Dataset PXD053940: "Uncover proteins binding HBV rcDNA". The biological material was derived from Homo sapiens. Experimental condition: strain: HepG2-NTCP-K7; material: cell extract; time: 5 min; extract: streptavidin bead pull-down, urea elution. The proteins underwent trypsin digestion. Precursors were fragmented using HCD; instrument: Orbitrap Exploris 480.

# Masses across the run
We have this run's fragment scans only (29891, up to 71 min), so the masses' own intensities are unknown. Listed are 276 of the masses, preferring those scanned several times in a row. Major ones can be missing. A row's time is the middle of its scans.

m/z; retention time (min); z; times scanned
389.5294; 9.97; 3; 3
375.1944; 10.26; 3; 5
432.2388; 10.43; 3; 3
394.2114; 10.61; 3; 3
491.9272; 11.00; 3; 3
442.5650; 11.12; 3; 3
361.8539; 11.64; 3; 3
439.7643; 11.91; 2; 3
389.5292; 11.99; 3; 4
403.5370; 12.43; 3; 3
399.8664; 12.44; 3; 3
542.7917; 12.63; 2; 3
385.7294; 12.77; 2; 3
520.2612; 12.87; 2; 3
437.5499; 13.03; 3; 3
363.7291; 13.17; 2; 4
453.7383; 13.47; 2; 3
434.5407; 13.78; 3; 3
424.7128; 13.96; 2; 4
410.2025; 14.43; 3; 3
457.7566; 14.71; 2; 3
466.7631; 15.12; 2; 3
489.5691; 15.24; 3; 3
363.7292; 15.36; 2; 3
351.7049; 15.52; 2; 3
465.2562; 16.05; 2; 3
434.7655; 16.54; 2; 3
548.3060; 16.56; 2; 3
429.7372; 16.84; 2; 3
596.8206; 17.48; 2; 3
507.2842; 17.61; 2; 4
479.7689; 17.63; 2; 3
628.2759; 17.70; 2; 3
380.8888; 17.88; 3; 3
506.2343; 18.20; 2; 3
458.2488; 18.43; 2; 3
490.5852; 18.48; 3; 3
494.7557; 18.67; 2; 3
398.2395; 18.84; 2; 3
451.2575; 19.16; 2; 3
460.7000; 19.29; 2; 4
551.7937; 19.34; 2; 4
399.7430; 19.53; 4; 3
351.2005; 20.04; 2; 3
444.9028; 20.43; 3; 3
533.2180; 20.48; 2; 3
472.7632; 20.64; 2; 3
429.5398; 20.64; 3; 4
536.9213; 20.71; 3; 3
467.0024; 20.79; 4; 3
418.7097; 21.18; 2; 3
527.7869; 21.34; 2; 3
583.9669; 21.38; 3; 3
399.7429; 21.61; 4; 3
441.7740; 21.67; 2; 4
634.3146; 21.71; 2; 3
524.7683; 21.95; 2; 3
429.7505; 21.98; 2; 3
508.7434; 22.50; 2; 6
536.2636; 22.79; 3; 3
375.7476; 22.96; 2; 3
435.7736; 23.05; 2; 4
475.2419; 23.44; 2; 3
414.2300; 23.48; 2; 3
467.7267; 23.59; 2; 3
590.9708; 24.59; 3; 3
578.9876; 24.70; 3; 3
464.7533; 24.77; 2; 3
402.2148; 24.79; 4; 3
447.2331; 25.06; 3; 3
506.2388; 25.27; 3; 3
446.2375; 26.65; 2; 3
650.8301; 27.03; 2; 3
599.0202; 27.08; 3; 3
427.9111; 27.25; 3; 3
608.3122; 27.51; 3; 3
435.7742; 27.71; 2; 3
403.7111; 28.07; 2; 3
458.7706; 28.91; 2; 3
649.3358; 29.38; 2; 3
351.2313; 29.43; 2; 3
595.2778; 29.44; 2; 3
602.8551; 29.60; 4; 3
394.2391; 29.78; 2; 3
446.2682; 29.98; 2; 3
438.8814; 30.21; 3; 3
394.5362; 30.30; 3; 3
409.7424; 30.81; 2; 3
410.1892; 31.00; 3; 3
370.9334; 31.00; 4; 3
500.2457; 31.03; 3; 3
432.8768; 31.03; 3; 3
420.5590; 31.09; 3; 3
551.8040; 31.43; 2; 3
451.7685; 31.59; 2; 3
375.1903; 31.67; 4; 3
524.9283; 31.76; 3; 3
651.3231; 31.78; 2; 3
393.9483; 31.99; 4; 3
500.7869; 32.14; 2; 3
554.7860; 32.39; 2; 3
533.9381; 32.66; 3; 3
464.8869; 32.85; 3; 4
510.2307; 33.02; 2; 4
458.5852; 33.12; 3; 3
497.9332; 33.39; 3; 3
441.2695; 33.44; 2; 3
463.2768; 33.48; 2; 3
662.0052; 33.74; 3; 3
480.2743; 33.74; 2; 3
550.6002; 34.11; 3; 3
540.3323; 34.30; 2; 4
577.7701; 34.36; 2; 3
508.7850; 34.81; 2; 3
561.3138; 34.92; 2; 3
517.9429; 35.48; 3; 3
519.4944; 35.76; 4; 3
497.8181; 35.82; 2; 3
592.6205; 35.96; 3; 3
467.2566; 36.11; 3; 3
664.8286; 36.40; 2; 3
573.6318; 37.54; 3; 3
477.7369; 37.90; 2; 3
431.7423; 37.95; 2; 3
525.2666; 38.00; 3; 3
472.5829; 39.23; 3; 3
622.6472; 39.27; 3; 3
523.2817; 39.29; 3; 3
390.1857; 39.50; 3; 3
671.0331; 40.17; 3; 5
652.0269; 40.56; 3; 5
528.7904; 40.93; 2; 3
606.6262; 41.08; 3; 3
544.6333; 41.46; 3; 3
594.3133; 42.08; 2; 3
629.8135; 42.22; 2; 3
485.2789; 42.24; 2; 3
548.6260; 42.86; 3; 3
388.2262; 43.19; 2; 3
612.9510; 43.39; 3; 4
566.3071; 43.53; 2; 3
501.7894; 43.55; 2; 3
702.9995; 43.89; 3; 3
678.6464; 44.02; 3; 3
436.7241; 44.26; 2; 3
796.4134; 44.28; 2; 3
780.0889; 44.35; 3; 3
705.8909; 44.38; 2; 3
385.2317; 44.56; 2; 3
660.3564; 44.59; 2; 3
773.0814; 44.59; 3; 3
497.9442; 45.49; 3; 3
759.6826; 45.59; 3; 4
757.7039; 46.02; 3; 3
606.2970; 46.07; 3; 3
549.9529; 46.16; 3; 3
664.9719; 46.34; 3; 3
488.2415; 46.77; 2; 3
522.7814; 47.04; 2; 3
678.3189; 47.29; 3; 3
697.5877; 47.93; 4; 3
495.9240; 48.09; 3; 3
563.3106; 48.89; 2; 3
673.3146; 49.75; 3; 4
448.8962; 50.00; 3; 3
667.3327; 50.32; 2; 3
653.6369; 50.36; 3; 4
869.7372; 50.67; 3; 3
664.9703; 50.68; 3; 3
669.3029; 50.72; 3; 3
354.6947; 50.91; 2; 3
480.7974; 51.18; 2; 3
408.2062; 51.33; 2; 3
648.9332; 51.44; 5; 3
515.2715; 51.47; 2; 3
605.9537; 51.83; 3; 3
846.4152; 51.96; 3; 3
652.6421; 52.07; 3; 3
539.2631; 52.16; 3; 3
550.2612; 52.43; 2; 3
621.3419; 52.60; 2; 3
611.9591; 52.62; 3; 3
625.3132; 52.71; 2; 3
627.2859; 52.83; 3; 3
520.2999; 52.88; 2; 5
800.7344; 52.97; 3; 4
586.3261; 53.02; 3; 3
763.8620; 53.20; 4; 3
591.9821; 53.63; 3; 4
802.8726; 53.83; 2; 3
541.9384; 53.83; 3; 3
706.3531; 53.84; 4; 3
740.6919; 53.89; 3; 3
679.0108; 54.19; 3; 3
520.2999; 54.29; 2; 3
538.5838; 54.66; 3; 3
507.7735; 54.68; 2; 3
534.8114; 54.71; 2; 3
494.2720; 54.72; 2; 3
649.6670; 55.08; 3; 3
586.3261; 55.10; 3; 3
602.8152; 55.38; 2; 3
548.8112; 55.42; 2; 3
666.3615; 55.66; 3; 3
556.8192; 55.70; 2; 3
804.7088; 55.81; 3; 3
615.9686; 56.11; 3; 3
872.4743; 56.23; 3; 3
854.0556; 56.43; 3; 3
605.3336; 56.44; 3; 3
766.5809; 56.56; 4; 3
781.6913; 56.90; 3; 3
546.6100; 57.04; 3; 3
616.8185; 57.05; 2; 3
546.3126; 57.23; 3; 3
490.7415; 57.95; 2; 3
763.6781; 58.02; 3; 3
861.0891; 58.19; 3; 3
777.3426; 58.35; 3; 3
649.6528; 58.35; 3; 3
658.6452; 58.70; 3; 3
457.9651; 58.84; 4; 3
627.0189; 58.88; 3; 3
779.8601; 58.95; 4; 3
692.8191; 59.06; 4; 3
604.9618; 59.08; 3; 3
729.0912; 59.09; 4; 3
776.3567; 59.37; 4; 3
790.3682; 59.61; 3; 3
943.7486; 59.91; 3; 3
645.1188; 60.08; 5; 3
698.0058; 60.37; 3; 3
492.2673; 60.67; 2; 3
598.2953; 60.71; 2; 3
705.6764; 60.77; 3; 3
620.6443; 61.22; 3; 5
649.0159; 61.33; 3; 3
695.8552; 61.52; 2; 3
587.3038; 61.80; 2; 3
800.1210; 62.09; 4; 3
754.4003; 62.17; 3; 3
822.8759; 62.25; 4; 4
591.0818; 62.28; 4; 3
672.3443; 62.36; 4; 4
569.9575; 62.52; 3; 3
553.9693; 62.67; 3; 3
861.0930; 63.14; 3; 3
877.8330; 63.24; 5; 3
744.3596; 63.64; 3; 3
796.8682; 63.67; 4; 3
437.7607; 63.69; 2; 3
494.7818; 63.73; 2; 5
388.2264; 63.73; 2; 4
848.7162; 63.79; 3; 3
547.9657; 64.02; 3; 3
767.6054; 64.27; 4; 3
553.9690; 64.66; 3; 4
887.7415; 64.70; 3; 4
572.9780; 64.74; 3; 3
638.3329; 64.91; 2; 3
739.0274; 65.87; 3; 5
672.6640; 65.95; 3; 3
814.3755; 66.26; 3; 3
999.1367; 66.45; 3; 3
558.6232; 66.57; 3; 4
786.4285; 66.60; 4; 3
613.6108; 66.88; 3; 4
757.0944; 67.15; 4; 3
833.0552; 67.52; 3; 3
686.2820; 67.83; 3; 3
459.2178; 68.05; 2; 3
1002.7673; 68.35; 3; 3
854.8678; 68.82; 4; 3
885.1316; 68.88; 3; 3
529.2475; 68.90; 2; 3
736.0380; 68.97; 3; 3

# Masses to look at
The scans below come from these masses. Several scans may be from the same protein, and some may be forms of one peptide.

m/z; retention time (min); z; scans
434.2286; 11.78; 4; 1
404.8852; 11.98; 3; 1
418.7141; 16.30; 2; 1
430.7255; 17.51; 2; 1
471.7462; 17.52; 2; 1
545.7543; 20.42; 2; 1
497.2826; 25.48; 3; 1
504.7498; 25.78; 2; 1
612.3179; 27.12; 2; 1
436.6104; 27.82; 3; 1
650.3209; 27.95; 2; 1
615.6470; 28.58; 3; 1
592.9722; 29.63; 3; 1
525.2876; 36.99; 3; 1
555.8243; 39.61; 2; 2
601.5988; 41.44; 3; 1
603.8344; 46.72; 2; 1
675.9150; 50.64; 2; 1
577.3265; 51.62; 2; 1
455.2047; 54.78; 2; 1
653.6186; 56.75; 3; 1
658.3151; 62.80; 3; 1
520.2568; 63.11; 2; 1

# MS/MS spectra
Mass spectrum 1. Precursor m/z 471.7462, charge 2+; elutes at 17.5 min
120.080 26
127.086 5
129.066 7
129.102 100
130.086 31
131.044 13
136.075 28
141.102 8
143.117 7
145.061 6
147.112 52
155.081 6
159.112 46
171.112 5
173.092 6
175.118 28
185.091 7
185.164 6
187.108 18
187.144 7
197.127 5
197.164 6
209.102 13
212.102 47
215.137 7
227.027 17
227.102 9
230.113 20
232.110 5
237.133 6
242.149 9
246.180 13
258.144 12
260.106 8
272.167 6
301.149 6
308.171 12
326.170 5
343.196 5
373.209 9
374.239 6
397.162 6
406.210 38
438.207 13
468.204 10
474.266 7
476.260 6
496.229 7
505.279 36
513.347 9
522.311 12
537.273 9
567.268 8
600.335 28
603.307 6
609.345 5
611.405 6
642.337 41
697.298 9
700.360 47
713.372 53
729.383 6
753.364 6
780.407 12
Best match: [+43.0058]-SVAHVC[+57.0215]VK
Reliability: 0.90
From: DNA-directed RNA polymerase I subunit RPA2 (POLR1B, Q9H9Y6)
Fragment assignments:
120.080 26 ?
127.086 5 ?
129.066 7 ?
129.102 100 y1-H2O
130.086 31 y1-NH3
131.044 13 b1
136.075 28 ?
141.102 8 ?
143.117 7 ?
145.061 6 ?
147.112 52 y1
155.081 6 ?
159.112 46 ?
171.112 5 ?
173.092 6 ?
175.118 28 ?
185.091 7 ?
185.164 6 ?
187.108 18 ?
187.144 7 ?
197.127 5 ?
197.164 6 ?
209.102 13 ?
212.102 47 b2-H2O
215.137 7 ?
227.027 17 ?
227.102 9 ?
230.113 20 b2
232.110 5 ?
237.133 6 ?
242.149 9 ?
246.180 13 y2
258.144 12 ?
260.106 8 ?
272.167 6 ?
301.149 6 b3
308.171 12 int. VAH
326.170 5 ?
343.196 5 ?
373.209 9 ?
374.239 6 ?
397.162 6 int. HVC[+57.0215]
406.210 38 y3
438.207 13 b4
468.204 10 int. AHVC[+57.0215]
474.266 7 ?
476.260 6 ?
496.229 7 int. HVC[+57.0215]V
505.279 36 y4
513.347 9 ?
522.311 12 ?
537.273 9 b5
567.268 8 ?
600.335 28 ?
603.307 6 ?
609.345 5 ?
611.405 6 ?
642.337 41 y5
697.298 9 ?
700.360 47 ?
713.372 53 y6
729.383 6 ?
753.364 6 ?
780.407 12 ?

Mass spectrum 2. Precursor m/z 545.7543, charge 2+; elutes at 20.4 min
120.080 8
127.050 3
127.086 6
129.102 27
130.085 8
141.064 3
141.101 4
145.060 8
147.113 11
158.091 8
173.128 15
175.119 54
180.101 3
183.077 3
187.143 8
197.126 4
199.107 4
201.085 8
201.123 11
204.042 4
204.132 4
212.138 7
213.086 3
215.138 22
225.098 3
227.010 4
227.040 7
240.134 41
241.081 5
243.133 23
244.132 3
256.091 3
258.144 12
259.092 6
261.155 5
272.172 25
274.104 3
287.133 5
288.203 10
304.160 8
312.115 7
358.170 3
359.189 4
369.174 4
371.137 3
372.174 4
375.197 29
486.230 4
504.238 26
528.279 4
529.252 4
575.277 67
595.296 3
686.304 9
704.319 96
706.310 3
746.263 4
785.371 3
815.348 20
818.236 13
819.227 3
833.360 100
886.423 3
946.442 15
Best match: GSLEEAEAER
Reliability: 0.99
From: Anillin (ANLN, Q9NQW6)
Fragment assignments:
120.080 8 ?
127.050 3 b2-H2O
127.086 6 ?
129.102 27 ?
130.085 8 ?
141.064 3 ?
141.101 4 ?
145.060 8 b2
147.113 11 ?
158.091 8 y1-NH3
173.128 15 int. SL-CO
175.119 54 y1
180.101 3 ?
183.077 3 int. EA-H2O
187.143 8 ?
197.126 4 ?
199.107 4 ?
201.085 8 int. EA
201.123 11 int. SL
204.042 4 ?
204.132 4 ?
212.138 7 ?
213.086 3 ?
215.138 22 int. LE-CO
225.098 3 ?
227.010 4 ?
227.040 7 ?
240.134 41 b3-H2O
241.081 5 int. EE-H2O
243.133 23 int. LE
244.132 3 ?
256.091 3 ?
258.144 12 b3
259.092 6 int. EE
261.155 5 ?
272.172 25 ?
274.104 3 ?
287.133 5 y2-NH3
288.203 10 ?
304.160 8 y2
312.115 7 ?
358.170 3 y3-NH3
359.189 4 ?
369.174 4 b4-H2O
371.137 3 ?
372.174 4 int. LEE
375.197 29 y3
486.230 4 y4-H2O
504.238 26 y4
528.279 4 ?
529.252 4 ?
575.277 67 y5
595.296 3 ?
686.304 9 y6-H2O
704.319 96 y6
706.310 3 ?
746.263 4 ?
785.371 3 ?
815.348 20 y7-H2O
818.236 13 ?
819.227 3 ?
833.360 100 y7
886.423 3 ?
946.442 15 y8

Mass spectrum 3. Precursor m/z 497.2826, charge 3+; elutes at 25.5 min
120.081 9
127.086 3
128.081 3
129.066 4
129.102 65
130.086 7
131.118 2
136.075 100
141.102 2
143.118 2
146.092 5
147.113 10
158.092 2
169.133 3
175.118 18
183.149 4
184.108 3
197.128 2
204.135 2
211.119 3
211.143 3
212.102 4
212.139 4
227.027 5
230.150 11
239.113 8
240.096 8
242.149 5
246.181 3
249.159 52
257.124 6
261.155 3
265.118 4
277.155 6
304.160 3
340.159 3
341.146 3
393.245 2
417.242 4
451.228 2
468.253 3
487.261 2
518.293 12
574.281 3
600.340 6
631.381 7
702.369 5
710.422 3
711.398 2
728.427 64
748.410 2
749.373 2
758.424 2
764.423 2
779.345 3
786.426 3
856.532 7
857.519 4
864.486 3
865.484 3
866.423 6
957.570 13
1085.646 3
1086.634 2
Best match: YIQQTKPLTLER
Reliability: 0.99
From: Cleavage and polyadenylation specificity factor subunit 5 (NUDT21, O43809)
Fragment assignments:
120.081 9 ?
127.086 3 ?
128.081 3 ?
129.066 4 ?
129.102 65 ?
130.086 7 ?
131.118 2 ?
136.075 100 imm(Y)
141.102 2 ?
143.118 2 ?
146.092 5 ?
147.113 10 ?
158.092 2 y1-NH3
169.133 3 ?
175.118 18 y1
183.149 4 int. PL-CO
184.108 3 ?
197.128 2 ?
204.135 2 ?
211.119 3 ?
211.143 3 int. PL
212.102 4 ?
212.139 4 int. TK-H2O
227.027 5 ?
230.150 11 int. TK
239.113 8 ?
240.096 8 ?
242.149 5 int. IQ
246.181 3 ?
249.159 52 a2
257.124 6 int. QQ
261.155 3 ?
265.118 4 ?
277.155 6 b2
304.160 3 y2
340.159 3 ?
341.146 3 ?
393.245 2 ?
417.242 4 y3
451.228 2 ?
468.253 3 ?
487.261 2 ?
518.293 12 y4
574.281 3 ?
600.340 6 ?
631.381 7 y5
702.369 5 ?
710.422 3 y6-H2O
711.398 2 y6-NH3
728.427 64 y6
748.410 2 ?
749.373 2 ?
758.424 2 ?
764.423 2 ?
779.345 3 ?
786.426 3 ?
856.532 7 y7
857.519 4 ?
864.486 3 ?
865.484 3 ?
866.423 6 ?
957.570 13 y8
1085.646 3 y9
1086.634 2 ?

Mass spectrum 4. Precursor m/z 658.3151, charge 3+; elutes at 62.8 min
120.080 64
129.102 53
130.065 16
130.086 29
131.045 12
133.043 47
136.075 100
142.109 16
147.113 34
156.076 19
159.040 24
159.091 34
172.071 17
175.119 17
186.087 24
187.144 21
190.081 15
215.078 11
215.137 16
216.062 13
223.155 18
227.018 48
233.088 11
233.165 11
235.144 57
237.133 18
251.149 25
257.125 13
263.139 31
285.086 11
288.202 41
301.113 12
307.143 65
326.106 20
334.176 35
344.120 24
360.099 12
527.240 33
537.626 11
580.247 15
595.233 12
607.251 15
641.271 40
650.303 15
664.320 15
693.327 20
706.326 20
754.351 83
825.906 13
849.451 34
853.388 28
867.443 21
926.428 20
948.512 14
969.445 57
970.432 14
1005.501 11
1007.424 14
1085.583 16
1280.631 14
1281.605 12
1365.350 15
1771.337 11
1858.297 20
Best match: [+43.0058]-DGQVHLFEHILNGYC[+57.0215]K
Reliability: 0.85
From: WD repeat-containing protein 43 (WDR43, Q15061)
Fragment assignments:
120.080 64 imm(F)
129.102 53 y1-H2O
130.065 16 ?
130.086 29 y1-NH3
131.045 12 a1
133.043 47 imm(C(cam))
136.075 100 imm(Y)
142.109 16 ?
147.113 34 y1
156.076 19 ?
159.040 24 b1
159.091 34 ?
172.071 17 ?
175.119 17 ?
186.087 24 ?
187.144 21 ?
190.081 15 ?
215.078 11 ?
215.137 16 ?
216.062 13 b2
223.155 18 ?
227.018 48 ?
233.088 11 ?
233.165 11 ?
235.144 57 ?
237.133 18 ?
251.149 25 ?
257.125 13 ?
263.139 31 ?
285.086 11 ?
288.202 41 ?
301.113 12 ?
307.143 65 y2
326.106 20 b3-H2O
334.176 35 ?
344.120 24 b3
360.099 12 ?
527.240 33 ?
537.626 11 ?
580.247 15 b5
595.233 12 ?
607.251 15 ?
641.271 40 y5
650.303 15 ?
664.320 15 ?
693.327 20 b6
706.326 20 ?
754.351 83 y6
825.906 13 ?
849.451 34 ?
853.388 28 ?
867.443 21 y7
926.428 20 ?
948.512 14 ?
969.445 57 b8
970.432 14 ?
1005.501 11 ?
1007.424 14 ?
1085.583 16 ?
1280.631 14 ?
1281.605 12 ?
1365.350 15 ?
1771.337 11 ?
1858.297 20 ?

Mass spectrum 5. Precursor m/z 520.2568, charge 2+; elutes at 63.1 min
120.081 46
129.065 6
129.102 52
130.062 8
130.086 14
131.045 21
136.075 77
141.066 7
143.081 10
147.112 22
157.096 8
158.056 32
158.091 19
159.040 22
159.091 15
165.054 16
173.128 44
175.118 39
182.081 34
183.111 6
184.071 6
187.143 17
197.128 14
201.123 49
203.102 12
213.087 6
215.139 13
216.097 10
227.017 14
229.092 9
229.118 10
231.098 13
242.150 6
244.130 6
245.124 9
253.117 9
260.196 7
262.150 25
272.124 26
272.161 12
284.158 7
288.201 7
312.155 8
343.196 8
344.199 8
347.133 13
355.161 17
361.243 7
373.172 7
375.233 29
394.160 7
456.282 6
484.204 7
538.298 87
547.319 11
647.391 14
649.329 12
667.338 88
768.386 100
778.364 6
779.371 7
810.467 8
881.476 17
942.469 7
Best match: [+43.0058]-DLTEYLSR
Reliability: 0.90
From: Heterogeneous nuclear ribonucleoprotein D-like (HNRNPDL, O14979)
Fragment assignments:
120.081 46 ?
129.065 6 ?
129.102 52 ?
130.062 8 ?
130.086 14 ?
131.045 21 a1
136.075 77 imm(Y)
141.066 7 ?
143.081 10 ?
147.112 22 ?
157.096 8 ?
158.056 32 ?
158.091 19 y1-NH3
159.040 22 b1
159.091 15 ?
165.054 16 ?
173.128 44 int. LS-CO
175.118 39 y1
182.081 34 ?
183.111 6 int. LS-H2O
184.071 6 ?
187.143 17 int. LT-CO
197.128 14 int. LT-H2O
201.123 49 int. LS
203.102 12 int. TE-CO
213.087 6 int. TE-H2O
215.139 13 int. LT
216.097 10 ?
227.017 14 ?
229.092 9 ?
229.118 10 ?
231.098 13 int. TE
242.150 6 ?
244.130 6 a2
245.124 9 y2-NH3
253.117 9 ?
260.196 7 ?
262.150 25 y2
272.124 26 b2
272.161 12 ?
284.158 7 ?
288.201 7 ?
312.155 8 ?
343.196 8 ?
344.199 8 ?
347.133 13 ?
355.161 17 b3-H2O
361.243 7 ?
373.172 7 b3
375.233 29 y3
394.160 7 int. TEY
456.282 6 ?
484.204 7 b4-H2O
538.298 87 y4
547.319 11 ?
647.391 14 ?
649.329 12 y5-H2O
667.338 88 y5
768.386 100 y6
778.364 6 b6
779.371 7 ?
810.467 8 ?
881.476 17 y7
942.469 7 ?

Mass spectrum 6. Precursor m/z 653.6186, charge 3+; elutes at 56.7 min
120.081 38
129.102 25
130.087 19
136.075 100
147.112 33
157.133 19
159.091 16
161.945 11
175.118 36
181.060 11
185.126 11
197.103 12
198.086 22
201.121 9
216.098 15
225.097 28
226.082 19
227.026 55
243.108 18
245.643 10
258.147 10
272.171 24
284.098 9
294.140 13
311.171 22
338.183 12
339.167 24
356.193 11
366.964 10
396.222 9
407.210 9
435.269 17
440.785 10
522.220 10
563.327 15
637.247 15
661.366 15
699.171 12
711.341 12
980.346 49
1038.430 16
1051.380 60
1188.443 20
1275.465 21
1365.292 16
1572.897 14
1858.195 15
Best match: unassigned

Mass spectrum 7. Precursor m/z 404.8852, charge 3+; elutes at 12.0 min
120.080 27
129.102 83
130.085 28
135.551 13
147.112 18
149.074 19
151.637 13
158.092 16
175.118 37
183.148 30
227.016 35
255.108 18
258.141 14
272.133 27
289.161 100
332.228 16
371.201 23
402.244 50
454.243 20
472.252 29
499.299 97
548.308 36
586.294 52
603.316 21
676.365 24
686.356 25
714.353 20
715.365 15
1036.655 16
Best match: DRVTNQPIGGR
Reliability: 0.99
From: DNA-directed RNA polymerase I subunit RPA2 (POLR1B, Q9H9Y6)
Fragment assignments:
120.080 27 ?
129.102 83 ?
130.085 28 ?
135.551 13 ?
147.112 18 ?
149.074 19 ?
151.637 13 ?
158.092 16 y1-NH3
175.118 37 y1
183.148 30 ?
227.016 35 ?
255.108 18 b2-NH3
258.141 14 ?
272.133 27 b2
289.161 100 y3
332.228 16 ?
371.201 23 b3
402.244 50 y4
454.243 20 b4-H2O
472.252 29 b4
499.299 97 y5
548.308 36 ?
586.294 52 b5
603.316 21 ?
676.365 24 ?
686.356 25 a6
714.353 20 b6
715.365 15 ?
1036.655 16 ?

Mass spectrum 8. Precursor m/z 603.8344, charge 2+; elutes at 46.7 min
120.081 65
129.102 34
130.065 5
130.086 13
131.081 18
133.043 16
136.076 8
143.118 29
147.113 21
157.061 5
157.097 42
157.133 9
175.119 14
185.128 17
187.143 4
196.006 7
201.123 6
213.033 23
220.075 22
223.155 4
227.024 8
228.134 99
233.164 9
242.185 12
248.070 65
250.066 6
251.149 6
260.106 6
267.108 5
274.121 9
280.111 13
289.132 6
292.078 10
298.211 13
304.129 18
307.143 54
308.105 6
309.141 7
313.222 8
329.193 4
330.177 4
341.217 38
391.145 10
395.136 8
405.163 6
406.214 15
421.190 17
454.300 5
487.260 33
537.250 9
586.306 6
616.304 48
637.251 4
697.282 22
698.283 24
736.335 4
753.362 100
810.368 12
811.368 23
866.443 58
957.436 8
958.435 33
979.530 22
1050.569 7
Best match: [+43.0058]-LALLHEGTGPR
Reliability: 0.90
From: Structural maintenance of chromosomes protein 3 (SMC3, Q9UQE7)
Fragment assignments:
120.081 65 ?
129.102 34 a1
130.065 5 ?
130.086 13 ?
131.081 18 ?
133.043 16 ?
136.076 8 ?
143.118 29 ?
147.113 21 ?
157.061 5 ?
157.097 42 b1
157.133 9 int. AL-CO
175.119 14 y1
185.128 17 int. AL
187.143 4 ?
196.006 7 ?
201.123 6 ?
213.033 23 ?
220.075 22 ?
223.155 4 int. LH-CO
227.024 8 ?
228.134 99 b2
233.164 9 ?
242.185 12 ?
248.070 65 ?
250.066 6 ?
251.149 6 int. LH
260.106 6 ?
267.108 5 int. HE
274.121 9 ?
280.111 13 ?
289.132 6 ?
292.078 10 ?
298.211 13 int. ALL
304.129 18 ?
307.143 54 ?
308.105 6 ?
309.141 7 ?
313.222 8 a3
329.193 4 y3
330.177 4 ?
341.217 38 b3
391.145 10 ?
395.136 8 ?
405.163 6 ?
406.214 15 ?
421.190 17 ?
454.300 5 b4
487.260 33 y5
537.250 9 ?
586.306 6 ?
616.304 48 y6
637.251 4 ?
697.282 22 ?
698.283 24 ?
736.335 4 y7-NH3
753.362 100 y7
810.368 12 ?
811.368 23 ?
866.443 58 y8
957.436 8 ?
958.435 33 ?
979.530 22 y9
1050.569 7 y10

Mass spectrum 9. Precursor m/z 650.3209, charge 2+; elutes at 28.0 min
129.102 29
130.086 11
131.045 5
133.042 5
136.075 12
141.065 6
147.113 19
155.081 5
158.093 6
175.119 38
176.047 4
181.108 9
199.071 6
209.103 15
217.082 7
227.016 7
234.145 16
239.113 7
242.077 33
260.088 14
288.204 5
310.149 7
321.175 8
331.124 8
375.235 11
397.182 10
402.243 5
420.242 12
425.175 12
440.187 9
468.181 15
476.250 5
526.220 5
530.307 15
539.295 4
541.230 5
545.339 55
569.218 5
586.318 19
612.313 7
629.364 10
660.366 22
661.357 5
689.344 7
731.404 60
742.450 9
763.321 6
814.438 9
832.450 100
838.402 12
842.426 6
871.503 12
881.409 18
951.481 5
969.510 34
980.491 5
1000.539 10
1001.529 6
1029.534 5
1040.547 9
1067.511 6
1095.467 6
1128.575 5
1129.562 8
Best match: [+43.0058]-SEAHTADGISIR
Reliability: 0.90
From: DNA ligase 3 (LIG3, P49916)
Fragment assignments:
129.102 29 ?
130.086 11 ?
131.045 5 b1
133.042 5 ?
136.075 12 ?
141.065 6 ?
147.113 19 ?
155.081 5 ?
158.093 6 y1-NH3
175.119 38 y1
176.047 4 ?
181.108 9 int. AH-CO
199.071 6 ?
209.103 15 int. AH
217.082 7 ?
227.016 7 ?
234.145 16 ?
239.113 7 int. HT
242.077 33 b2-H2O
260.088 14 b2
288.204 5 y2
310.149 7 int. AHT
321.175 8 ?
331.124 8 b3
375.235 11 y3
397.182 10 ?
402.243 5 ?
420.242 12 ?
425.175 12 int. HTAD
440.187 9 a4
468.181 15 b4
476.250 5 y9-H2O++
526.220 5 ?
530.307 15 ?
539.295 4 ?
541.230 5 ?
545.339 55 y5
569.218 5 ?
586.318 19 ?
612.313 7 ?
629.364 10 ?
660.366 22 y6
661.357 5 ?
689.344 7 ?
731.404 60 y7
742.450 9 ?
763.321 6 ?
814.438 9 y8-H2O
832.450 100 y8
838.402 12 ?
842.426 6 ?
871.503 12 ?
881.409 18 ?
951.481 5 ?
969.510 34 y9
980.491 5 ?
1000.539 10 ?
1001.529 6 ?
1029.534 5 ?
1040.547 9 y10
1067.511 6 ?
1095.467 6 ?
1128.575 5 ?
1129.562 8 ?

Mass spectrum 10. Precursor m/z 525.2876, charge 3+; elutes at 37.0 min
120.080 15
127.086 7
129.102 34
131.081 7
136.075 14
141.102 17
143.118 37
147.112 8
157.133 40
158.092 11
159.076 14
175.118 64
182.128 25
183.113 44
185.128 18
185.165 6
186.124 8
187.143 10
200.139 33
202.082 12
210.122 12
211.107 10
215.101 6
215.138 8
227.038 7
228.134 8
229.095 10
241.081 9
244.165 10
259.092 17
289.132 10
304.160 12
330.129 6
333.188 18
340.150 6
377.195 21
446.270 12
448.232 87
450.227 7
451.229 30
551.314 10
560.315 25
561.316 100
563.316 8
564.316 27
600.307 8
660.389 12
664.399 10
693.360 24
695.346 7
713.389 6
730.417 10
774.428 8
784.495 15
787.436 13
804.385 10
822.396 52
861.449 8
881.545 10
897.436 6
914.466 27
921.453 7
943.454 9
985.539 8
Best match: K[+57.0215]REELSNVLAAMR
Reliability: 0.35
Competing matches: [+57.0215]-KREELSNVLAAMR - 0.20; KRE[+57.0215]ELSNVLAAMR - 0.10; KREE[+57.0215]LSNVLAAMR - 0.10
Too few site-determining ions to place the modification firmly.
From: Large ribosomal subunit protein eL36 (RPL36, Q9Y3U8), if the peptide is right
Fragment assignments (top candidate):
120.080 15 ?
127.086 7 ?
129.102 34 ?
131.081 7 ?
136.075 14 ?
141.102 17 ?
143.118 37 ?
147.112 8 ?
157.133 40 ?
158.092 11 y1-NH3
159.076 14 ?
175.118 64 y1
182.128 25 ?
183.113 44 ?
185.128 18 ?
185.165 6 ?
186.124 8 ?
187.143 10 ?
200.139 33 ?
202.082 12 ?
210.122 12 ?
211.107 10 ?
215.101 6 ?
215.138 8 ?
227.038 7 ?
228.134 8 ?
229.095 10 ?
241.081 9 ?
244.165 10 ?
259.092 17 ?
289.132 10 y2-NH3
304.160 12 ?
330.129 6 ?
333.188 18 ?
340.150 6 ?
377.195 21 y3
446.270 12 ?
448.232 87 y4
450.227 7 ?
451.229 30 ?
551.314 10 ?
560.315 25 ?
561.316 100 y5
563.316 8 ?
564.316 27 ?
600.307 8 b4
660.389 12 y6
664.399 10 ?
693.360 24 ?
695.346 7 ?
713.389 6 b5
730.417 10 ?
774.428 8 y7
784.495 15 ?
787.436 13 ?
804.385 10 ?
822.396 52 ?
861.449 8 y8
881.545 10 ?
897.436 6 b7-NH3
914.466 27 b7
921.453 7 ?
943.454 9 ?
985.539 8 ?

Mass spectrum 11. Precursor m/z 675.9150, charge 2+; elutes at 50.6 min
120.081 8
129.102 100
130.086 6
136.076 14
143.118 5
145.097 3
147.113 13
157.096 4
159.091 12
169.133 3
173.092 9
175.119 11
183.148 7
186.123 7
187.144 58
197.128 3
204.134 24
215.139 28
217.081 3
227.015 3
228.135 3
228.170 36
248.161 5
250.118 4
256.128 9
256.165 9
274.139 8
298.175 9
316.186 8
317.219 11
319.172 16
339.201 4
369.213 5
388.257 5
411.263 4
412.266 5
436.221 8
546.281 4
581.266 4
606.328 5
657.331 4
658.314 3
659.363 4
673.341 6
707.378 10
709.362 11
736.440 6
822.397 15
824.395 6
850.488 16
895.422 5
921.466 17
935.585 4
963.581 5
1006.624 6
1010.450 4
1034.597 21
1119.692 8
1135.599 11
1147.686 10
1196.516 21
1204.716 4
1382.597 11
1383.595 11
Best match: [+43.0058]-LVRPVQNLALGK
Reliability: 0.80
From: DNA-directed RNA polymerase I subunit RPA2 (POLR1B, Q9H9Y6), if the peptide is right
Fragment assignments:
120.081 8 ?
129.102 100 a1
130.086 6 y1-NH3
136.076 14 ?
143.118 5 ?
145.097 3 ?
147.113 13 y1
157.096 4 b1
159.091 12 ?
169.133 3 ?
173.092 9 ?
175.119 11 ?
183.148 7 ?
186.123 7 y2-H2O
187.144 58 ?
197.128 3 ?
204.134 24 y2
215.139 28 ?
217.081 3 ?
227.015 3 ?
228.135 3 ?
228.170 36 a2
248.161 5 ?
250.118 4 ?
256.128 9 ?
256.165 9 b2
274.139 8 ?
298.175 9 ?
316.186 8 ?
317.219 11 y3
319.172 16 ?
339.201 4 ?
369.213 5 ?
388.257 5 y4
411.263 4 ?
412.266 5 b3
436.221 8 ?
546.281 4 ?
581.266 4 ?
606.328 5 ?
657.331 4 ?
658.314 3 ?
659.363 4 ?
673.341 6 ?
707.378 10 ?
709.362 11 ?
736.440 6 b6
822.397 15 ?
824.395 6 ?
850.488 16 b7
895.422 5 ?
921.466 17 ?
935.585 4 ?
963.581 5 b8
1006.624 6 ?
1010.450 4 ?
1034.597 21 b9
1119.692 8 a10
1135.599 11 ?
1147.686 10 b10
1196.516 21 ?
1204.716 4 b11
1382.597 11 ?
1383.595 11 ?

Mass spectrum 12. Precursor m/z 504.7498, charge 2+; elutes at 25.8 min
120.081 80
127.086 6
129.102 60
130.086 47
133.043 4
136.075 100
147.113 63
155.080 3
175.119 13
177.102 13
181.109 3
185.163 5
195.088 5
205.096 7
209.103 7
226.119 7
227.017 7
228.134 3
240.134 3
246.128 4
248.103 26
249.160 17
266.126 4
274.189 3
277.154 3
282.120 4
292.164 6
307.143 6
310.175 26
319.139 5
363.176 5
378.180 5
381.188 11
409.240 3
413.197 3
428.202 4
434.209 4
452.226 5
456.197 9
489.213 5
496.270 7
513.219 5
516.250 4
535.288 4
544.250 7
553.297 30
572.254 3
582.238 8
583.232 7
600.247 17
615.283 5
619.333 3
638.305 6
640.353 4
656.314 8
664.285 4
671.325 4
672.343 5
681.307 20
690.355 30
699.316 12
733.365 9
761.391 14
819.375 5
Best match: [+43.0058]-GFAHGSVYK
Reliability: 0.90
From: DNA-directed RNA polymerase I subunit RPA2 (POLR1B, Q9H9Y6)
Fragment assignments:
120.081 80 imm(F)
127.086 6 ?
129.102 60 y1-H2O
130.086 47 y1-NH3
133.043 4 ?
136.075 100 imm(Y)
147.113 63 y1
155.080 3 ?
175.119 13 ?
177.102 13 ?
181.109 3 int. AH-CO
185.163 5 ?
195.088 5 int. HG
205.096 7 ?
209.103 7 int. AH
226.119 7 ?
227.017 7 ?
228.134 3 ?
240.134 3 ?
246.128 4 ?
248.103 26 b2
249.160 17 ?
266.126 4 int. AHG
274.189 3 ?
277.154 3 y5++
282.120 4 int. HGS
292.164 6 y2-H2O
307.143 6 ?
310.175 26 y2
319.139 5 b3
363.176 5 ?
378.180 5 ?
381.188 11 int. HGSV
409.240 3 y3
413.197 3 ?
428.202 4 a4
434.209 4 ?
452.226 5 ?
456.197 9 b4
489.213 5 ?
496.270 7 y4
513.219 5 b5
516.250 4 ?
535.288 4 y5-H2O
544.250 7 ?
553.297 30 y5
572.254 3 a6
582.238 8 b6-H2O
583.232 7 ?
600.247 17 b6
615.283 5 ?
619.333 3 ?
638.305 6 ?
640.353 4 ?
656.314 8 ?
664.285 4 ?
671.325 4 a7
672.343 5 y6-H2O
681.307 20 b7-H2O
690.355 30 y6
699.316 12 b7
733.365 9 ?
761.391 14 y7
819.375 5 ?

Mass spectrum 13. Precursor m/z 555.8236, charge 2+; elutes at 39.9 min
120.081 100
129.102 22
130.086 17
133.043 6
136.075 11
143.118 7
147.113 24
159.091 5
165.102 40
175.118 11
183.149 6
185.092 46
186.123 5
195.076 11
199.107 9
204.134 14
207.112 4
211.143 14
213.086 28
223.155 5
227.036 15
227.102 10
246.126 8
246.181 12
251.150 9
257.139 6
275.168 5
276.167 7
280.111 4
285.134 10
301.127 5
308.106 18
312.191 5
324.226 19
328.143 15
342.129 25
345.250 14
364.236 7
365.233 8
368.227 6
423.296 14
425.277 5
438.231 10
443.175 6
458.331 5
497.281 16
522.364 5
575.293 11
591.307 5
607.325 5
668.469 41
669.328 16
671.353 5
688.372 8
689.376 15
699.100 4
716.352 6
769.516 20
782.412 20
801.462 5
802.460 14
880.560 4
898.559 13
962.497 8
Best match: DPETPIIVVK
Reliability: 0.99
From: Villin-1 (VIL1, P09327)
Fragment assignments:
120.081 100 ?
129.102 22 y1-H2O
130.086 17 y1-NH3
133.043 6 ?
136.075 11 ?
143.118 7 ?
147.113 24 y1
159.091 5 ?
165.102 40 ?
175.118 11 ?
183.149 6 ?
185.092 46 a2
186.123 5 ?
195.076 11 b2-H2O
199.107 9 ?
204.134 14 ?
207.112 4 ?
211.143 14 ?
213.086 28 b2
223.155 5 ?
227.036 15 ?
227.102 10 ?
246.126 8 ?
246.181 12 y2
251.150 9 ?
257.139 6 ?
275.168 5 ?
276.167 7 ?
280.111 4 ?
285.134 10 ?
301.127 5 ?
308.106 18 ?
312.191 5 int. TPI
324.226 19 int. PII
328.143 15 ?
342.129 25 b3
345.250 14 y3
364.236 7 ?
365.233 8 ?
368.227 6 ?
423.296 14 int. PIIV
425.277 5 int. TPII
438.231 10 ?
443.175 6 b4
458.331 5 y4
497.281 16 ?
522.364 5 int. PIIVV
575.293 11 ?
591.307 5 ?
607.325 5 ?
668.469 41 y6
669.328 16 ?
671.353 5 ?
688.372 8 ?
689.376 15 ?
699.100 4 ?
716.352 6 ?
769.516 20 y7
782.412 20 ?
801.462 5 ?
802.460 14 ?
880.560 4 ?
898.559 13 y8
962.497 8 ?

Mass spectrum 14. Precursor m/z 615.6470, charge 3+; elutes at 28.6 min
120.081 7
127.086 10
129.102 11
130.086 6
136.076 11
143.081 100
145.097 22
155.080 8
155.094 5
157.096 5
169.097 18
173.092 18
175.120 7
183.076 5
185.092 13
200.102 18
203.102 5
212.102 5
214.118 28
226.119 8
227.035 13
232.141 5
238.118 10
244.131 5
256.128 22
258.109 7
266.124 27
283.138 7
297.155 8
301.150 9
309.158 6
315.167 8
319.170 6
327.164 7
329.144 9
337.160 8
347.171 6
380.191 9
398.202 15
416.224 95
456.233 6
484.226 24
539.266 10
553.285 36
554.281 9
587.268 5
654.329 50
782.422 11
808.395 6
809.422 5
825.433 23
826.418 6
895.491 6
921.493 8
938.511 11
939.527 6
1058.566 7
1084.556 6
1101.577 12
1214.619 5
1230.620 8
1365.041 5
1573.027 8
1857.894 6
Best match: AAATTAQEYLK[+43.0058]THPSGR
Reliability: 0.90
From: Villin-1 (VIL1, P09327)
Fragment assignments:
120.081 7 ?
127.086 10 ?
129.102 11 ?
130.086 6 ?
136.076 11 imm(Y)
143.081 100 b2
145.097 22 int. AT-CO
155.080 8 int. AT-H2O
155.094 5 ?
157.096 5 int. PS-CO
169.097 18 ?
173.092 18 int. AT
175.120 7 y1
183.076 5 ?
185.092 13 int. PS
200.102 18 y4-NH3++
203.102 5 int. TT
212.102 5 ?
214.118 28 b3
226.119 8 int. AAT-H2O
227.035 13 ?
232.141 5 y2
238.118 10 ?
244.131 5 int. AAT
256.128 22 ?
258.109 7 int. QE
266.124 27 ?
283.138 7 int. TAQ-H2O
297.155 8 b4-H2O
301.150 9 int. TAQ
309.158 6 ?
315.167 8 b4
319.170 6 y3
327.164 7 ?
329.144 9 int. AQE
337.160 8 ?
347.171 6 ?
380.191 9 ?
398.202 15 b5-H2O
416.224 95 y4
456.233 6 ?
484.226 24 ?
539.266 10 ?
553.285 36 y5
554.281 9 ?
587.268 5 ?
654.329 50 y6
782.422 11 ?
808.395 6 y7-NH3
809.422 5 ?
825.433 23 y7
826.418 6 ?
895.491 6 ?
921.493 8 y8-NH3
938.511 11 y8
939.527 6 ?
1058.566 7 ?
1084.556 6 y9-NH3
1101.577 12 y9
1214.619 5 ?
1230.620 8 y10
1365.041 5 ?
1573.027 8 ?
1857.894 6 ?

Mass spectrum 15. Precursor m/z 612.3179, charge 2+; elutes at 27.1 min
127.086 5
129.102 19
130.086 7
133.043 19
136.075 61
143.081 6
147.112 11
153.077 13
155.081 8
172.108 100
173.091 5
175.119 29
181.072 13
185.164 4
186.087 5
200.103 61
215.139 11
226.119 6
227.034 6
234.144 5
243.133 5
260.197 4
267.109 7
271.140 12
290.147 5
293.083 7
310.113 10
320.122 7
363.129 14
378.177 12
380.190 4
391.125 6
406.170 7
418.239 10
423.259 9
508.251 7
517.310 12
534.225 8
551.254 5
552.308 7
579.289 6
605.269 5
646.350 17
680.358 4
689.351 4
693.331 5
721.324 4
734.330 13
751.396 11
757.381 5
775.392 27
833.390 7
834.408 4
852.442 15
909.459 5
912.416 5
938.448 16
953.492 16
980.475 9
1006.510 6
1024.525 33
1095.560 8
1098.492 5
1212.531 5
Best match: [+57.0215]-AAATTAQEYLK
Reliability: 0.80
From: Villin-1 (VIL1, P09327), if the peptide is right
Fragment assignments:
127.086 5 ?
129.102 19 y1-H2O
130.086 7 y1-NH3
133.043 19 ?
136.075 61 imm(Y)
143.081 6 int. AA
147.112 11 y1
153.077 13 ?
155.081 8 int. AT-H2O
172.108 100 a2
173.091 5 int. AT
175.119 29 ?
181.072 13 ?
185.164 4 ?
186.087 5 ?
200.103 61 b2
215.139 11 ?
226.119 6 ?
227.034 6 ?
234.144 5 ?
243.133 5 ?
260.197 4 y2
267.109 7 ?
271.140 12 b3
290.147 5 ?
293.083 7 ?
310.113 10 ?
320.122 7 ?
363.129 14 ?
378.177 12 ?
380.190 4 ?
391.125 6 ?
406.170 7 ?
418.239 10 ?
423.259 9 y3
508.251 7 ?
517.310 12 ?
534.225 8 ?
551.254 5 ?
552.308 7 y4
579.289 6 ?
605.269 5 ?
646.350 17 ?
680.358 4 y5
689.351 4 ?
693.331 5 ?
721.324 4 ?
734.330 13 ?
751.396 11 y6
757.381 5 ?
775.392 27 ?
833.390 7 ?
834.408 4 ?
852.442 15 y7
909.459 5 ?
912.416 5 ?
938.448 16 ?
953.492 16 y8
980.475 9 ?
1006.510 6 y9-H2O
1024.525 33 y9
1095.560 8 y10
1098.492 5 ?
1212.531 5 ?

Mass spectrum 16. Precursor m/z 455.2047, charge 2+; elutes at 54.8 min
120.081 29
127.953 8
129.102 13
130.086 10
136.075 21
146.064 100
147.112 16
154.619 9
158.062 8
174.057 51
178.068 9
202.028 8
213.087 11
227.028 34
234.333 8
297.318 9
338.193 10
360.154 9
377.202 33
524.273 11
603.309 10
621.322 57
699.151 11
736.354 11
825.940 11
Best match: [+42.0106]-MDPFTEK
Reliability: 0.99
From: Anillin (ANLN, Q9NQW6)
Fragment assignments:
120.081 29 imm(F)
127.953 8 ?
129.102 13 y1-H2O
130.086 10 y1-NH3
136.075 21 ?
146.064 100 a1
147.112 16 y1
154.619 9 ?
158.062 8 ?
174.057 51 b1
178.068 9 ?
202.028 8 ?
213.087 11 int. DP
227.028 34 ?
234.333 8 ?
297.318 9 ?
338.193 10 ?
360.154 9 int. DPF
377.202 33 y3
524.273 11 y4
603.309 10 y5-H2O
621.322 57 y5
699.151 11 ?
736.354 11 y6
825.940 11 ?

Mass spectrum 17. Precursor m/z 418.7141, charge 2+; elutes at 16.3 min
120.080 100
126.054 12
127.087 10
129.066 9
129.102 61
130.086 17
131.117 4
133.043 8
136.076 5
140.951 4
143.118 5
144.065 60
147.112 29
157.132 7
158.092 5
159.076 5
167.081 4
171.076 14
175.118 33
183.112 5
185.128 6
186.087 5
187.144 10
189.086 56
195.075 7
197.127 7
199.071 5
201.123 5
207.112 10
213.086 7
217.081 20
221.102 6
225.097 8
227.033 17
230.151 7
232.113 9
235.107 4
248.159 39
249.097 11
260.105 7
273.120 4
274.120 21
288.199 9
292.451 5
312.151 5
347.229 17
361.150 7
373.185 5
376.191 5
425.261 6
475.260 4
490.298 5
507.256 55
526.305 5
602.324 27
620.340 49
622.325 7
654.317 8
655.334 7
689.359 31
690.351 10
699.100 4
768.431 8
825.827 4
Best match: DTLC[+57.0215]VTK
Reliability: 0.99
From: Anillin (ANLN, Q9NQW6)
Fragment assignments:
120.080 100 ?
126.054 12 ?
127.087 10 ?
129.066 9 ?
129.102 61 y1-H2O
130.086 17 y1-NH3
131.117 4 ?
133.043 8 imm(C(cam))
136.076 5 ?
140.951 4 ?
143.118 5 ?
144.065 60 ?
147.112 29 y1
157.132 7 ?
158.092 5 ?
159.076 5 ?
167.081 4 ?
171.076 14 ?
175.118 33 ?
183.112 5 ?
185.128 6 ?
186.087 5 ?
187.144 10 ?
189.086 56 a2
195.075 7 ?
197.127 7 ?
199.071 5 b2-H2O
201.123 5 ?
207.112 10 ?
213.086 7 ?
217.081 20 b2
221.102 6 ?
225.097 8 ?
227.033 17 ?
230.151 7 y2-H2O
232.113 9 ?
235.107 4 ?
248.159 39 y2
249.097 11 ?
260.105 7 ?
273.120 4 ?
274.120 21 ?
288.199 9 ?
292.451 5 ?
312.151 5 b3-H2O
347.229 17 y3
361.150 7 int. C[+57.0215]VT
373.185 5 int. LC[+57.0215]V
376.191 5 ?
425.261 6 ?
475.260 4 ?
490.298 5 ?
507.256 55 y4
526.305 5 ?
602.324 27 y5-H2O
620.340 49 y5
622.325 7 ?
654.317 8 ?
655.334 7 ?
689.359 31 ?
690.351 10 ?
699.100 4 ?
768.431 8 ?
825.827 4 ?

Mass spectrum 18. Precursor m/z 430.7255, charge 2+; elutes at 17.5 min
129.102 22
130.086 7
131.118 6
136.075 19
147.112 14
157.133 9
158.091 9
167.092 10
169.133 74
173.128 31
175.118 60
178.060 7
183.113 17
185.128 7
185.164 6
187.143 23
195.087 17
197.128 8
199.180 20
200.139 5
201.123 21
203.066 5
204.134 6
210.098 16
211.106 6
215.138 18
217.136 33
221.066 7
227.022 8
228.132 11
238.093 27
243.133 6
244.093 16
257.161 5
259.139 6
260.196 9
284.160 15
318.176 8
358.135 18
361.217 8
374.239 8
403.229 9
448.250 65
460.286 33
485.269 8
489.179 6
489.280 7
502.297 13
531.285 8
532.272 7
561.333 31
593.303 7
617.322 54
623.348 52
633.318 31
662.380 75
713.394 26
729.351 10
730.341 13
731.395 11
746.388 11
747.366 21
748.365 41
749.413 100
Best match: LNTELDR
Reliability: 0.90
Fragment assignments:
129.102 22 ?
130.086 7 ?
131.118 6 ?
136.075 19 ?
147.112 14 ?
157.133 9 ?
158.091 9 y1-NH3
167.092 10 ?
169.133 74 ?
173.128 31 ?
175.118 60 y1
178.060 7 ?
183.113 17 ?
185.128 7 ?
185.164 6 ?
187.143 23 ?
195.087 17 ?
197.128 8 ?
199.180 20 ?
200.139 5 a2
201.123 21 ?
203.066 5 ?
204.134 6 ?
210.098 16 ?
211.106 6 b2-NH3
215.138 18 ?
217.136 33 ?
221.066 7 ?
227.022 8 ?
228.132 11 b2
238.093 27 ?
243.133 6 ?
244.093 16 ?
257.161 5 ?
259.139 6 ?
260.196 9 ?
284.160 15 ?
318.176 8 ?
358.135 18 ?
361.217 8 ?
374.239 8 ?
403.229 9 y3
448.250 65 ?
460.286 33 ?
485.269 8 ?
489.179 6 ?
489.280 7 ?
502.297 13 ?
531.285 8 ?
532.272 7 y4
561.333 31 ?
593.303 7 ?
617.322 54 ?
623.348 52 ?
633.318 31 y5
662.380 75 ?
713.394 26 ?
729.351 10 y6-H2O
730.341 13 y6-NH3
731.395 11 ?
746.388 11 ?
747.366 21 y6
748.365 41 ?
749.413 100 ?

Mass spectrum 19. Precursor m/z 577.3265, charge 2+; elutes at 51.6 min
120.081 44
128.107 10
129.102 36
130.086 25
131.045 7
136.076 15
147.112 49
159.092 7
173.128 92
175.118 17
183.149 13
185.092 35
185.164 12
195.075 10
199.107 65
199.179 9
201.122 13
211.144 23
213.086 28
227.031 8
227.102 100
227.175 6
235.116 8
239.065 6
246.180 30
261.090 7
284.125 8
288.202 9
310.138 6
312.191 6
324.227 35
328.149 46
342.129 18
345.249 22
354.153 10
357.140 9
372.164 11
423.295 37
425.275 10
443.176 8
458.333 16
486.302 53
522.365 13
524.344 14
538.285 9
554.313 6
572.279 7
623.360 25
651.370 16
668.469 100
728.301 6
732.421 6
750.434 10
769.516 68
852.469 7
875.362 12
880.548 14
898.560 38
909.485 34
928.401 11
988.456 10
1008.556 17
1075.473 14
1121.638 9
Relative to scan 13, this peptide measures about 43.01 Da heavier. Recurring here: that scan's y1, y2, y3, y4, y6, y7 and y8.
Best match: [+43.0058]-DPETPIIVVK
Reliability: 0.75
From: Villin-1 (VIL1, P09327), if the peptide is right
Fragment assignments:
120.081 44 ?
128.107 10 ?
129.102 36 y1-H2O
130.086 25 y1-NH3
131.045 7 a1
136.076 15 ?
147.112 49 y1
159.092 7 ?
173.128 92 ?
175.118 17 ?
183.149 13 ?
185.092 35 ?
185.164 12 ?
195.075 10 ?
199.107 65 ?
199.179 9 ?
201.122 13 ?
211.144 23 ?
213.086 28 ?
227.031 8 ?
227.102 100 ?
227.175 6 ?
235.116 8 ?
239.065 6 ?
246.180 30 y2
261.090 7 ?
284.125 8 ?
288.202 9 ?
310.138 6 int. PET-H2O
312.191 6 int. TPI
324.227 35 int. PII
328.149 46 int. PET
342.129 18 ?
345.249 22 y3
354.153 10 ?
357.140 9 a3
372.164 11 ?
423.295 37 int. PIIV
425.275 10 int. TPII
443.176 8 ?
458.333 16 y4
486.302 53 ?
522.365 13 int. PIIVV
524.344 14 ?
538.285 9 int. PETPI
554.313 6 ?
572.279 7 ?
623.360 25 ?
651.370 16 int. PETPII
668.469 100 y6
728.301 6 ?
732.421 6 ?
750.434 10 ?
769.516 68 y7
852.469 7 ?
875.362 12 ?
880.548 14 y8-H2O
898.560 38 y8
909.485 34 ?
928.401 11 ?
988.456 10 ?
1008.556 17 ?
1075.473 14 ?
1121.638 9 ?

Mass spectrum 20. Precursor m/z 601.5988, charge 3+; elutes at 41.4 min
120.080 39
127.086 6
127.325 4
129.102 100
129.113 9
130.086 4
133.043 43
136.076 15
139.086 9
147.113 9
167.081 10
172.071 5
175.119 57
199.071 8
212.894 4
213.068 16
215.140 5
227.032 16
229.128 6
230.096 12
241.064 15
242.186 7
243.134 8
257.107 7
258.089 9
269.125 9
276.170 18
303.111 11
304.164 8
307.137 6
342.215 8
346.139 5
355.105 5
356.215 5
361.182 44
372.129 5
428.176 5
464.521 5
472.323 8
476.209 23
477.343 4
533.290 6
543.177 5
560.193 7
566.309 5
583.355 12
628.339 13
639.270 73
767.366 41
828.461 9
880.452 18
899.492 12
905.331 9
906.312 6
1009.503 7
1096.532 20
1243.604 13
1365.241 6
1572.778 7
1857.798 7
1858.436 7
Best match: C[+57.0215]PNGMFSEIKYDGER
Reliability: 0.99
From: DNA ligase 3 (LIG3, P49916)
Fragment assignments:
120.080 39 imm(F)
127.086 6 ?
127.325 4 ?
129.102 100 ?
129.113 9 imm(R)
130.086 4 ?
133.043 43 a1
136.076 15 imm(Y)
139.086 9 ?
147.113 9 ?
167.081 10 ?
172.071 5 int. NG
175.119 57 y1
199.071 8 ?
212.894 4 ?
213.068 16 ?
215.140 5 int. EI-CO
227.032 16 ?
229.128 6 ?
230.096 12 a2
241.064 15 ?
242.186 7 int. IK
243.134 8 int. EI
257.107 7 ?
258.089 9 b2
269.125 9 int. PNG
276.170 18 ?
303.111 11 int. NGM
304.164 8 y2
307.137 6 ?
342.215 8 ?
346.139 5 ?
355.105 5 b3-NH3
356.215 5 ?
361.182 44 y3
372.129 5 b3
428.176 5 ?
464.521 5 ?
472.323 8 ?
476.209 23 y4
477.343 4 ?
533.290 6 ?
543.177 5 b5-NH3
560.193 7 b5
566.309 5 ?
583.355 12 ?
628.339 13 ?
639.270 73 y5
767.366 41 y6
828.461 9 ?
880.452 18 y7
899.492 12 ?
905.331 9 b8-H2O
906.312 6 b8-NH3
1009.503 7 y8
1096.532 20 y9
1243.604 13 y10
1365.241 6 ?
1572.778 7 ?
1857.798 7 ?
1858.436 7 ?

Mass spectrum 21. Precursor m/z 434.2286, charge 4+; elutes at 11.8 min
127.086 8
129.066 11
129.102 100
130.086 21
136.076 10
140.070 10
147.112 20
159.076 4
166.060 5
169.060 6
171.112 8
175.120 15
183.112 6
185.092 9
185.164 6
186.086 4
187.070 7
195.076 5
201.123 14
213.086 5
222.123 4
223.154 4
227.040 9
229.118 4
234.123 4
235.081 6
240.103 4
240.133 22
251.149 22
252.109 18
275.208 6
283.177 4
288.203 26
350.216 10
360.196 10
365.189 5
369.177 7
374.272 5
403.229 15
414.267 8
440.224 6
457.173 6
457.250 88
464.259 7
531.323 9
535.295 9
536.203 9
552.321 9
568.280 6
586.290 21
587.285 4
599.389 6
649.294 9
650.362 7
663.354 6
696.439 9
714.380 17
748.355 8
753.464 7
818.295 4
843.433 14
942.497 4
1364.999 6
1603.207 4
Best match: VLHNAQEVEKEPGQR
Reliability: 0.99
From: DNA ligase 3 (LIG3, P49916)
Fragment assignments:
127.086 8 ?
129.066 11 ?
129.102 100 ?
130.086 21 ?
136.076 10 ?
140.070 10 ?
147.112 20 ?
159.076 4 ?
166.060 5 ?
169.060 6 ?
171.112 8 ?
175.120 15 y1
183.112 6 ?
185.092 9 ?
185.164 6 a2
186.086 4 ?
187.070 7 ?
195.076 5 ?
201.123 14 ?
213.086 5 ?
222.123 4 ?
223.154 4 ?
227.040 9 ?
229.118 4 ?
234.123 4 ?
235.081 6 ?
240.103 4 ?
240.133 22 ?
251.149 22 ?
252.109 18 ?
275.208 6 ?
283.177 4 ?
288.203 26 ?
350.216 10 b3
360.196 10 y3
365.189 5 int. LHN
369.177 7 ?
374.272 5 ?
403.229 15 ?
414.267 8 ?
440.224 6 y4-NH3
457.173 6 ?
457.250 88 y4
464.259 7 b4
531.323 9 ?
535.295 9 b5
536.203 9 ?
552.321 9 ?
568.280 6 y5-H2O
586.290 21 y5
587.285 4 ?
599.389 6 ?
649.294 9 ?
650.362 7 ?
663.354 6 b6
696.439 9 ?
714.380 17 y6
748.355 8 ?
753.464 7 ?
818.295 4 ?
843.433 14 y7
942.497 4 y8
1364.999 6 ?
1603.207 4 ?

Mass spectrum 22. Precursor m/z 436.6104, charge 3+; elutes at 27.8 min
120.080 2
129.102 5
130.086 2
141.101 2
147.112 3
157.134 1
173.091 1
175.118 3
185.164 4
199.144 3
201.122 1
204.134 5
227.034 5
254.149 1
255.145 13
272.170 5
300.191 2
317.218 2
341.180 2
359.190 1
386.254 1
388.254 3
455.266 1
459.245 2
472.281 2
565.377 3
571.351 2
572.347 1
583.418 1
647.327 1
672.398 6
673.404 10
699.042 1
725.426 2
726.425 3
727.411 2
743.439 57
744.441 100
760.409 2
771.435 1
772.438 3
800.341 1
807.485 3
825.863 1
Best match: LVRPVQNLALGK
Reliability: 0.99
From: DNA-directed RNA polymerase I subunit RPA2 (POLR1B, Q9H9Y6)
Fragment assignments:
120.080 2 ?
129.102 5 y1-H2O
130.086 2 y1-NH3
141.101 2 ?
147.112 3 y1
157.134 1 ?
173.091 1 ?
175.118 3 ?
185.164 4 a2
199.144 3 ?
201.122 1 ?
204.134 5 y2
227.034 5 ?
254.149 1 ?
255.145 13 ?
272.170 5 ?
300.191 2 y3-NH3
317.218 2 y3
341.180 2 ?
359.190 1 ?
386.254 1 ?
388.254 3 y4
455.266 1 ?
459.245 2 ?
472.281 2 ?
565.377 3 b5
571.351 2 ?
572.347 1 b11-H2O++
583.418 1 ?
647.327 1 ?
672.398 6 ?
673.404 10 ?
699.042 1 ?
725.426 2 ?
726.425 3 ?
727.411 2 ?
743.439 57 y7
744.441 100 ?
760.409 2 ?
771.435 1 ?
772.438 3 ?
800.341 1 ?
807.485 3 b7
825.863 1 ?

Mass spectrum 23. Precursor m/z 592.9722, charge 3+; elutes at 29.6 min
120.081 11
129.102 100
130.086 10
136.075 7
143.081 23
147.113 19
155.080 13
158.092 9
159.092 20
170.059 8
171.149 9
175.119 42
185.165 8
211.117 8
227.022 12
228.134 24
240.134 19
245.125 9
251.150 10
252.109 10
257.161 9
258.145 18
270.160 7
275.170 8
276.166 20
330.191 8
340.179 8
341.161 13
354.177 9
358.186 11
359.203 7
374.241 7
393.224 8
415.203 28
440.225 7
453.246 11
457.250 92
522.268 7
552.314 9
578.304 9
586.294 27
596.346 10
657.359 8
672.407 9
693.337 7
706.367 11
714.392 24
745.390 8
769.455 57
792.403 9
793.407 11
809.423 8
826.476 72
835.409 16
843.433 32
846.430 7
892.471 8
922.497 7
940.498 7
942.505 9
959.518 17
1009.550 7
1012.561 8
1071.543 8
Compared with scan 21, the neutral mass is about 43.01 Da heavier. Shared peaks include scan 21's y1, y4, y5, y6, y7 and y8. Moved by the same mass: scan 21's b3 to 393.224, b5 to 578.304, b6 to 706.367.
Best match: [+43.0058]-VLHNAQEVEKEPGQR
Reliability: 0.85
From: DNA ligase 3 (LIG3, P49916)
Fragment assignments:
120.081 11 ?
129.102 100 ?
130.086 10 ?
136.075 7 ?
143.081 23 b1
147.113 19 ?
155.080 13 ?
158.092 9 y1-NH3
159.092 20 ?
170.059 8 ?
171.149 9 ?
175.119 42 y1
185.165 8 ?
211.117 8 ?
227.022 12 ?
228.134 24 ?
240.134 19 ?
245.125 9 ?
251.150 10 ?
252.109 10 ?
257.161 9 ?
258.145 18 ?
270.160 7 ?
275.170 8 ?
276.166 20 ?
330.191 8 ?
340.179 8 ?
341.161 13 ?
354.177 9 ?
358.186 11 ?
359.203 7 ?
374.241 7 ?
393.224 8 b3
415.203 28 ?
440.225 7 y4-NH3
453.246 11 ?
457.250 92 y4
522.268 7 ?
552.314 9 ?
578.304 9 b5
586.294 27 y5
596.346 10 ?
657.359 8 ?
672.407 9 ?
693.337 7 ?
706.367 11 b6
714.392 24 y6
745.390 8 ?
769.455 57 ?
792.403 9 ?
793.407 11 ?
809.423 8 ?
826.476 72 ?
835.409 16 b7
843.433 32 y7
846.430 7 ?
892.471 8 ?
922.497 7 ?
940.498 7 ?
942.505 9 y8
959.518 17 ?
1009.550 7 ?
1012.561 8 ?
1071.543 8 y9

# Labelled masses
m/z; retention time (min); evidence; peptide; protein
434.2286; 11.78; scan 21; VLHNAQEVEKEPGQR; LIG3
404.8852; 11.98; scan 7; DRVTNQPIGGR; POLR1B
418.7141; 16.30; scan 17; DTLC[+57.0215]VTK; ANLN
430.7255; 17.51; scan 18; LNTELDR; -
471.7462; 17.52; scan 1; [+43.0058]-SVAHVC[+57.0215]VK; POLR1B
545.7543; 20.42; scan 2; GSLEEAEAER; ANLN
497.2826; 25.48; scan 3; YIQQTKPLTLER; NUDT21
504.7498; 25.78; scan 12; [+43.0058]-GFAHGSVYK; POLR1B
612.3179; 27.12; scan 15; [+57.0215]-AAATTAQEYLK (uncertain); VIL1, if the peptide is right
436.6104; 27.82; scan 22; LVRPVQNLALGK; POLR1B
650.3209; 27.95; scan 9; [+43.0058]-SEAHTADGISIR; LIG3
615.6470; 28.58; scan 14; AAATTAQEYLK[+43.0058]THPSGR; VIL1
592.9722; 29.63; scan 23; [+43.0058]-VLHNAQEVEKEPGQR; LIG3
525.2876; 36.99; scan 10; K[+57.0215]REELSNVLAAMR (only a guess); RPL36, if the peptide is right
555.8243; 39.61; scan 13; DPETPIIVVK; VIL1
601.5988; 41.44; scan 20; C[+57.0215]PNGMFSEIKYDGER; LIG3
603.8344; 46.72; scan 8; [+43.0058]-LALLHEGTGPR; SMC3
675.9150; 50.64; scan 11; [+43.0058]-LVRPVQNLALGK (uncertain); POLR1B, if the peptide is right
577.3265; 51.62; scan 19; [+43.0058]-DPETPIIVVK (uncertain); VIL1, if the peptide is right
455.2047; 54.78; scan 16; [+42.0106]-MDPFTEK; ANLN
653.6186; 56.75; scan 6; unlabelled; -
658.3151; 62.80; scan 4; [+43.0058]-DGQVHLFEHILNGYC[+57.0215]K; WDR43
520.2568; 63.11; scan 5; [+43.0058]-DLTEYLSR; HNRNPDL

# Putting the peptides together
- Scans 1, 7, 12 and 22: 4 peptides of DNA-directed RNA polymerase I subunit RPA2 (POLR1B, Q9H9Y6). These scans cover residues 619-630, 767-775, 1019-1029 and 1065-1072 of its 1135 residues. Scan 11 may belong here too.
- Scans 2, 16 and 17: 3 peptides of Anillin (ANLN, Q9NQW6). These scans cover residues 1-7, 752-761 and 1078-1084 of its 1124 residues.
- Scans 9, 20, 21 and 23: 3 peptides of DNA ligase 3 (LIG3, P49916). These scans cover residues 454-468, 499-513 and 792-803 of its 1009 residues.
- Scans 13 and 14: 2 peptides of Villin-1 (VIL1, P09327). These scans cover residues 673-699 of its 827 residues. Scans 15 and 19 may belong here too.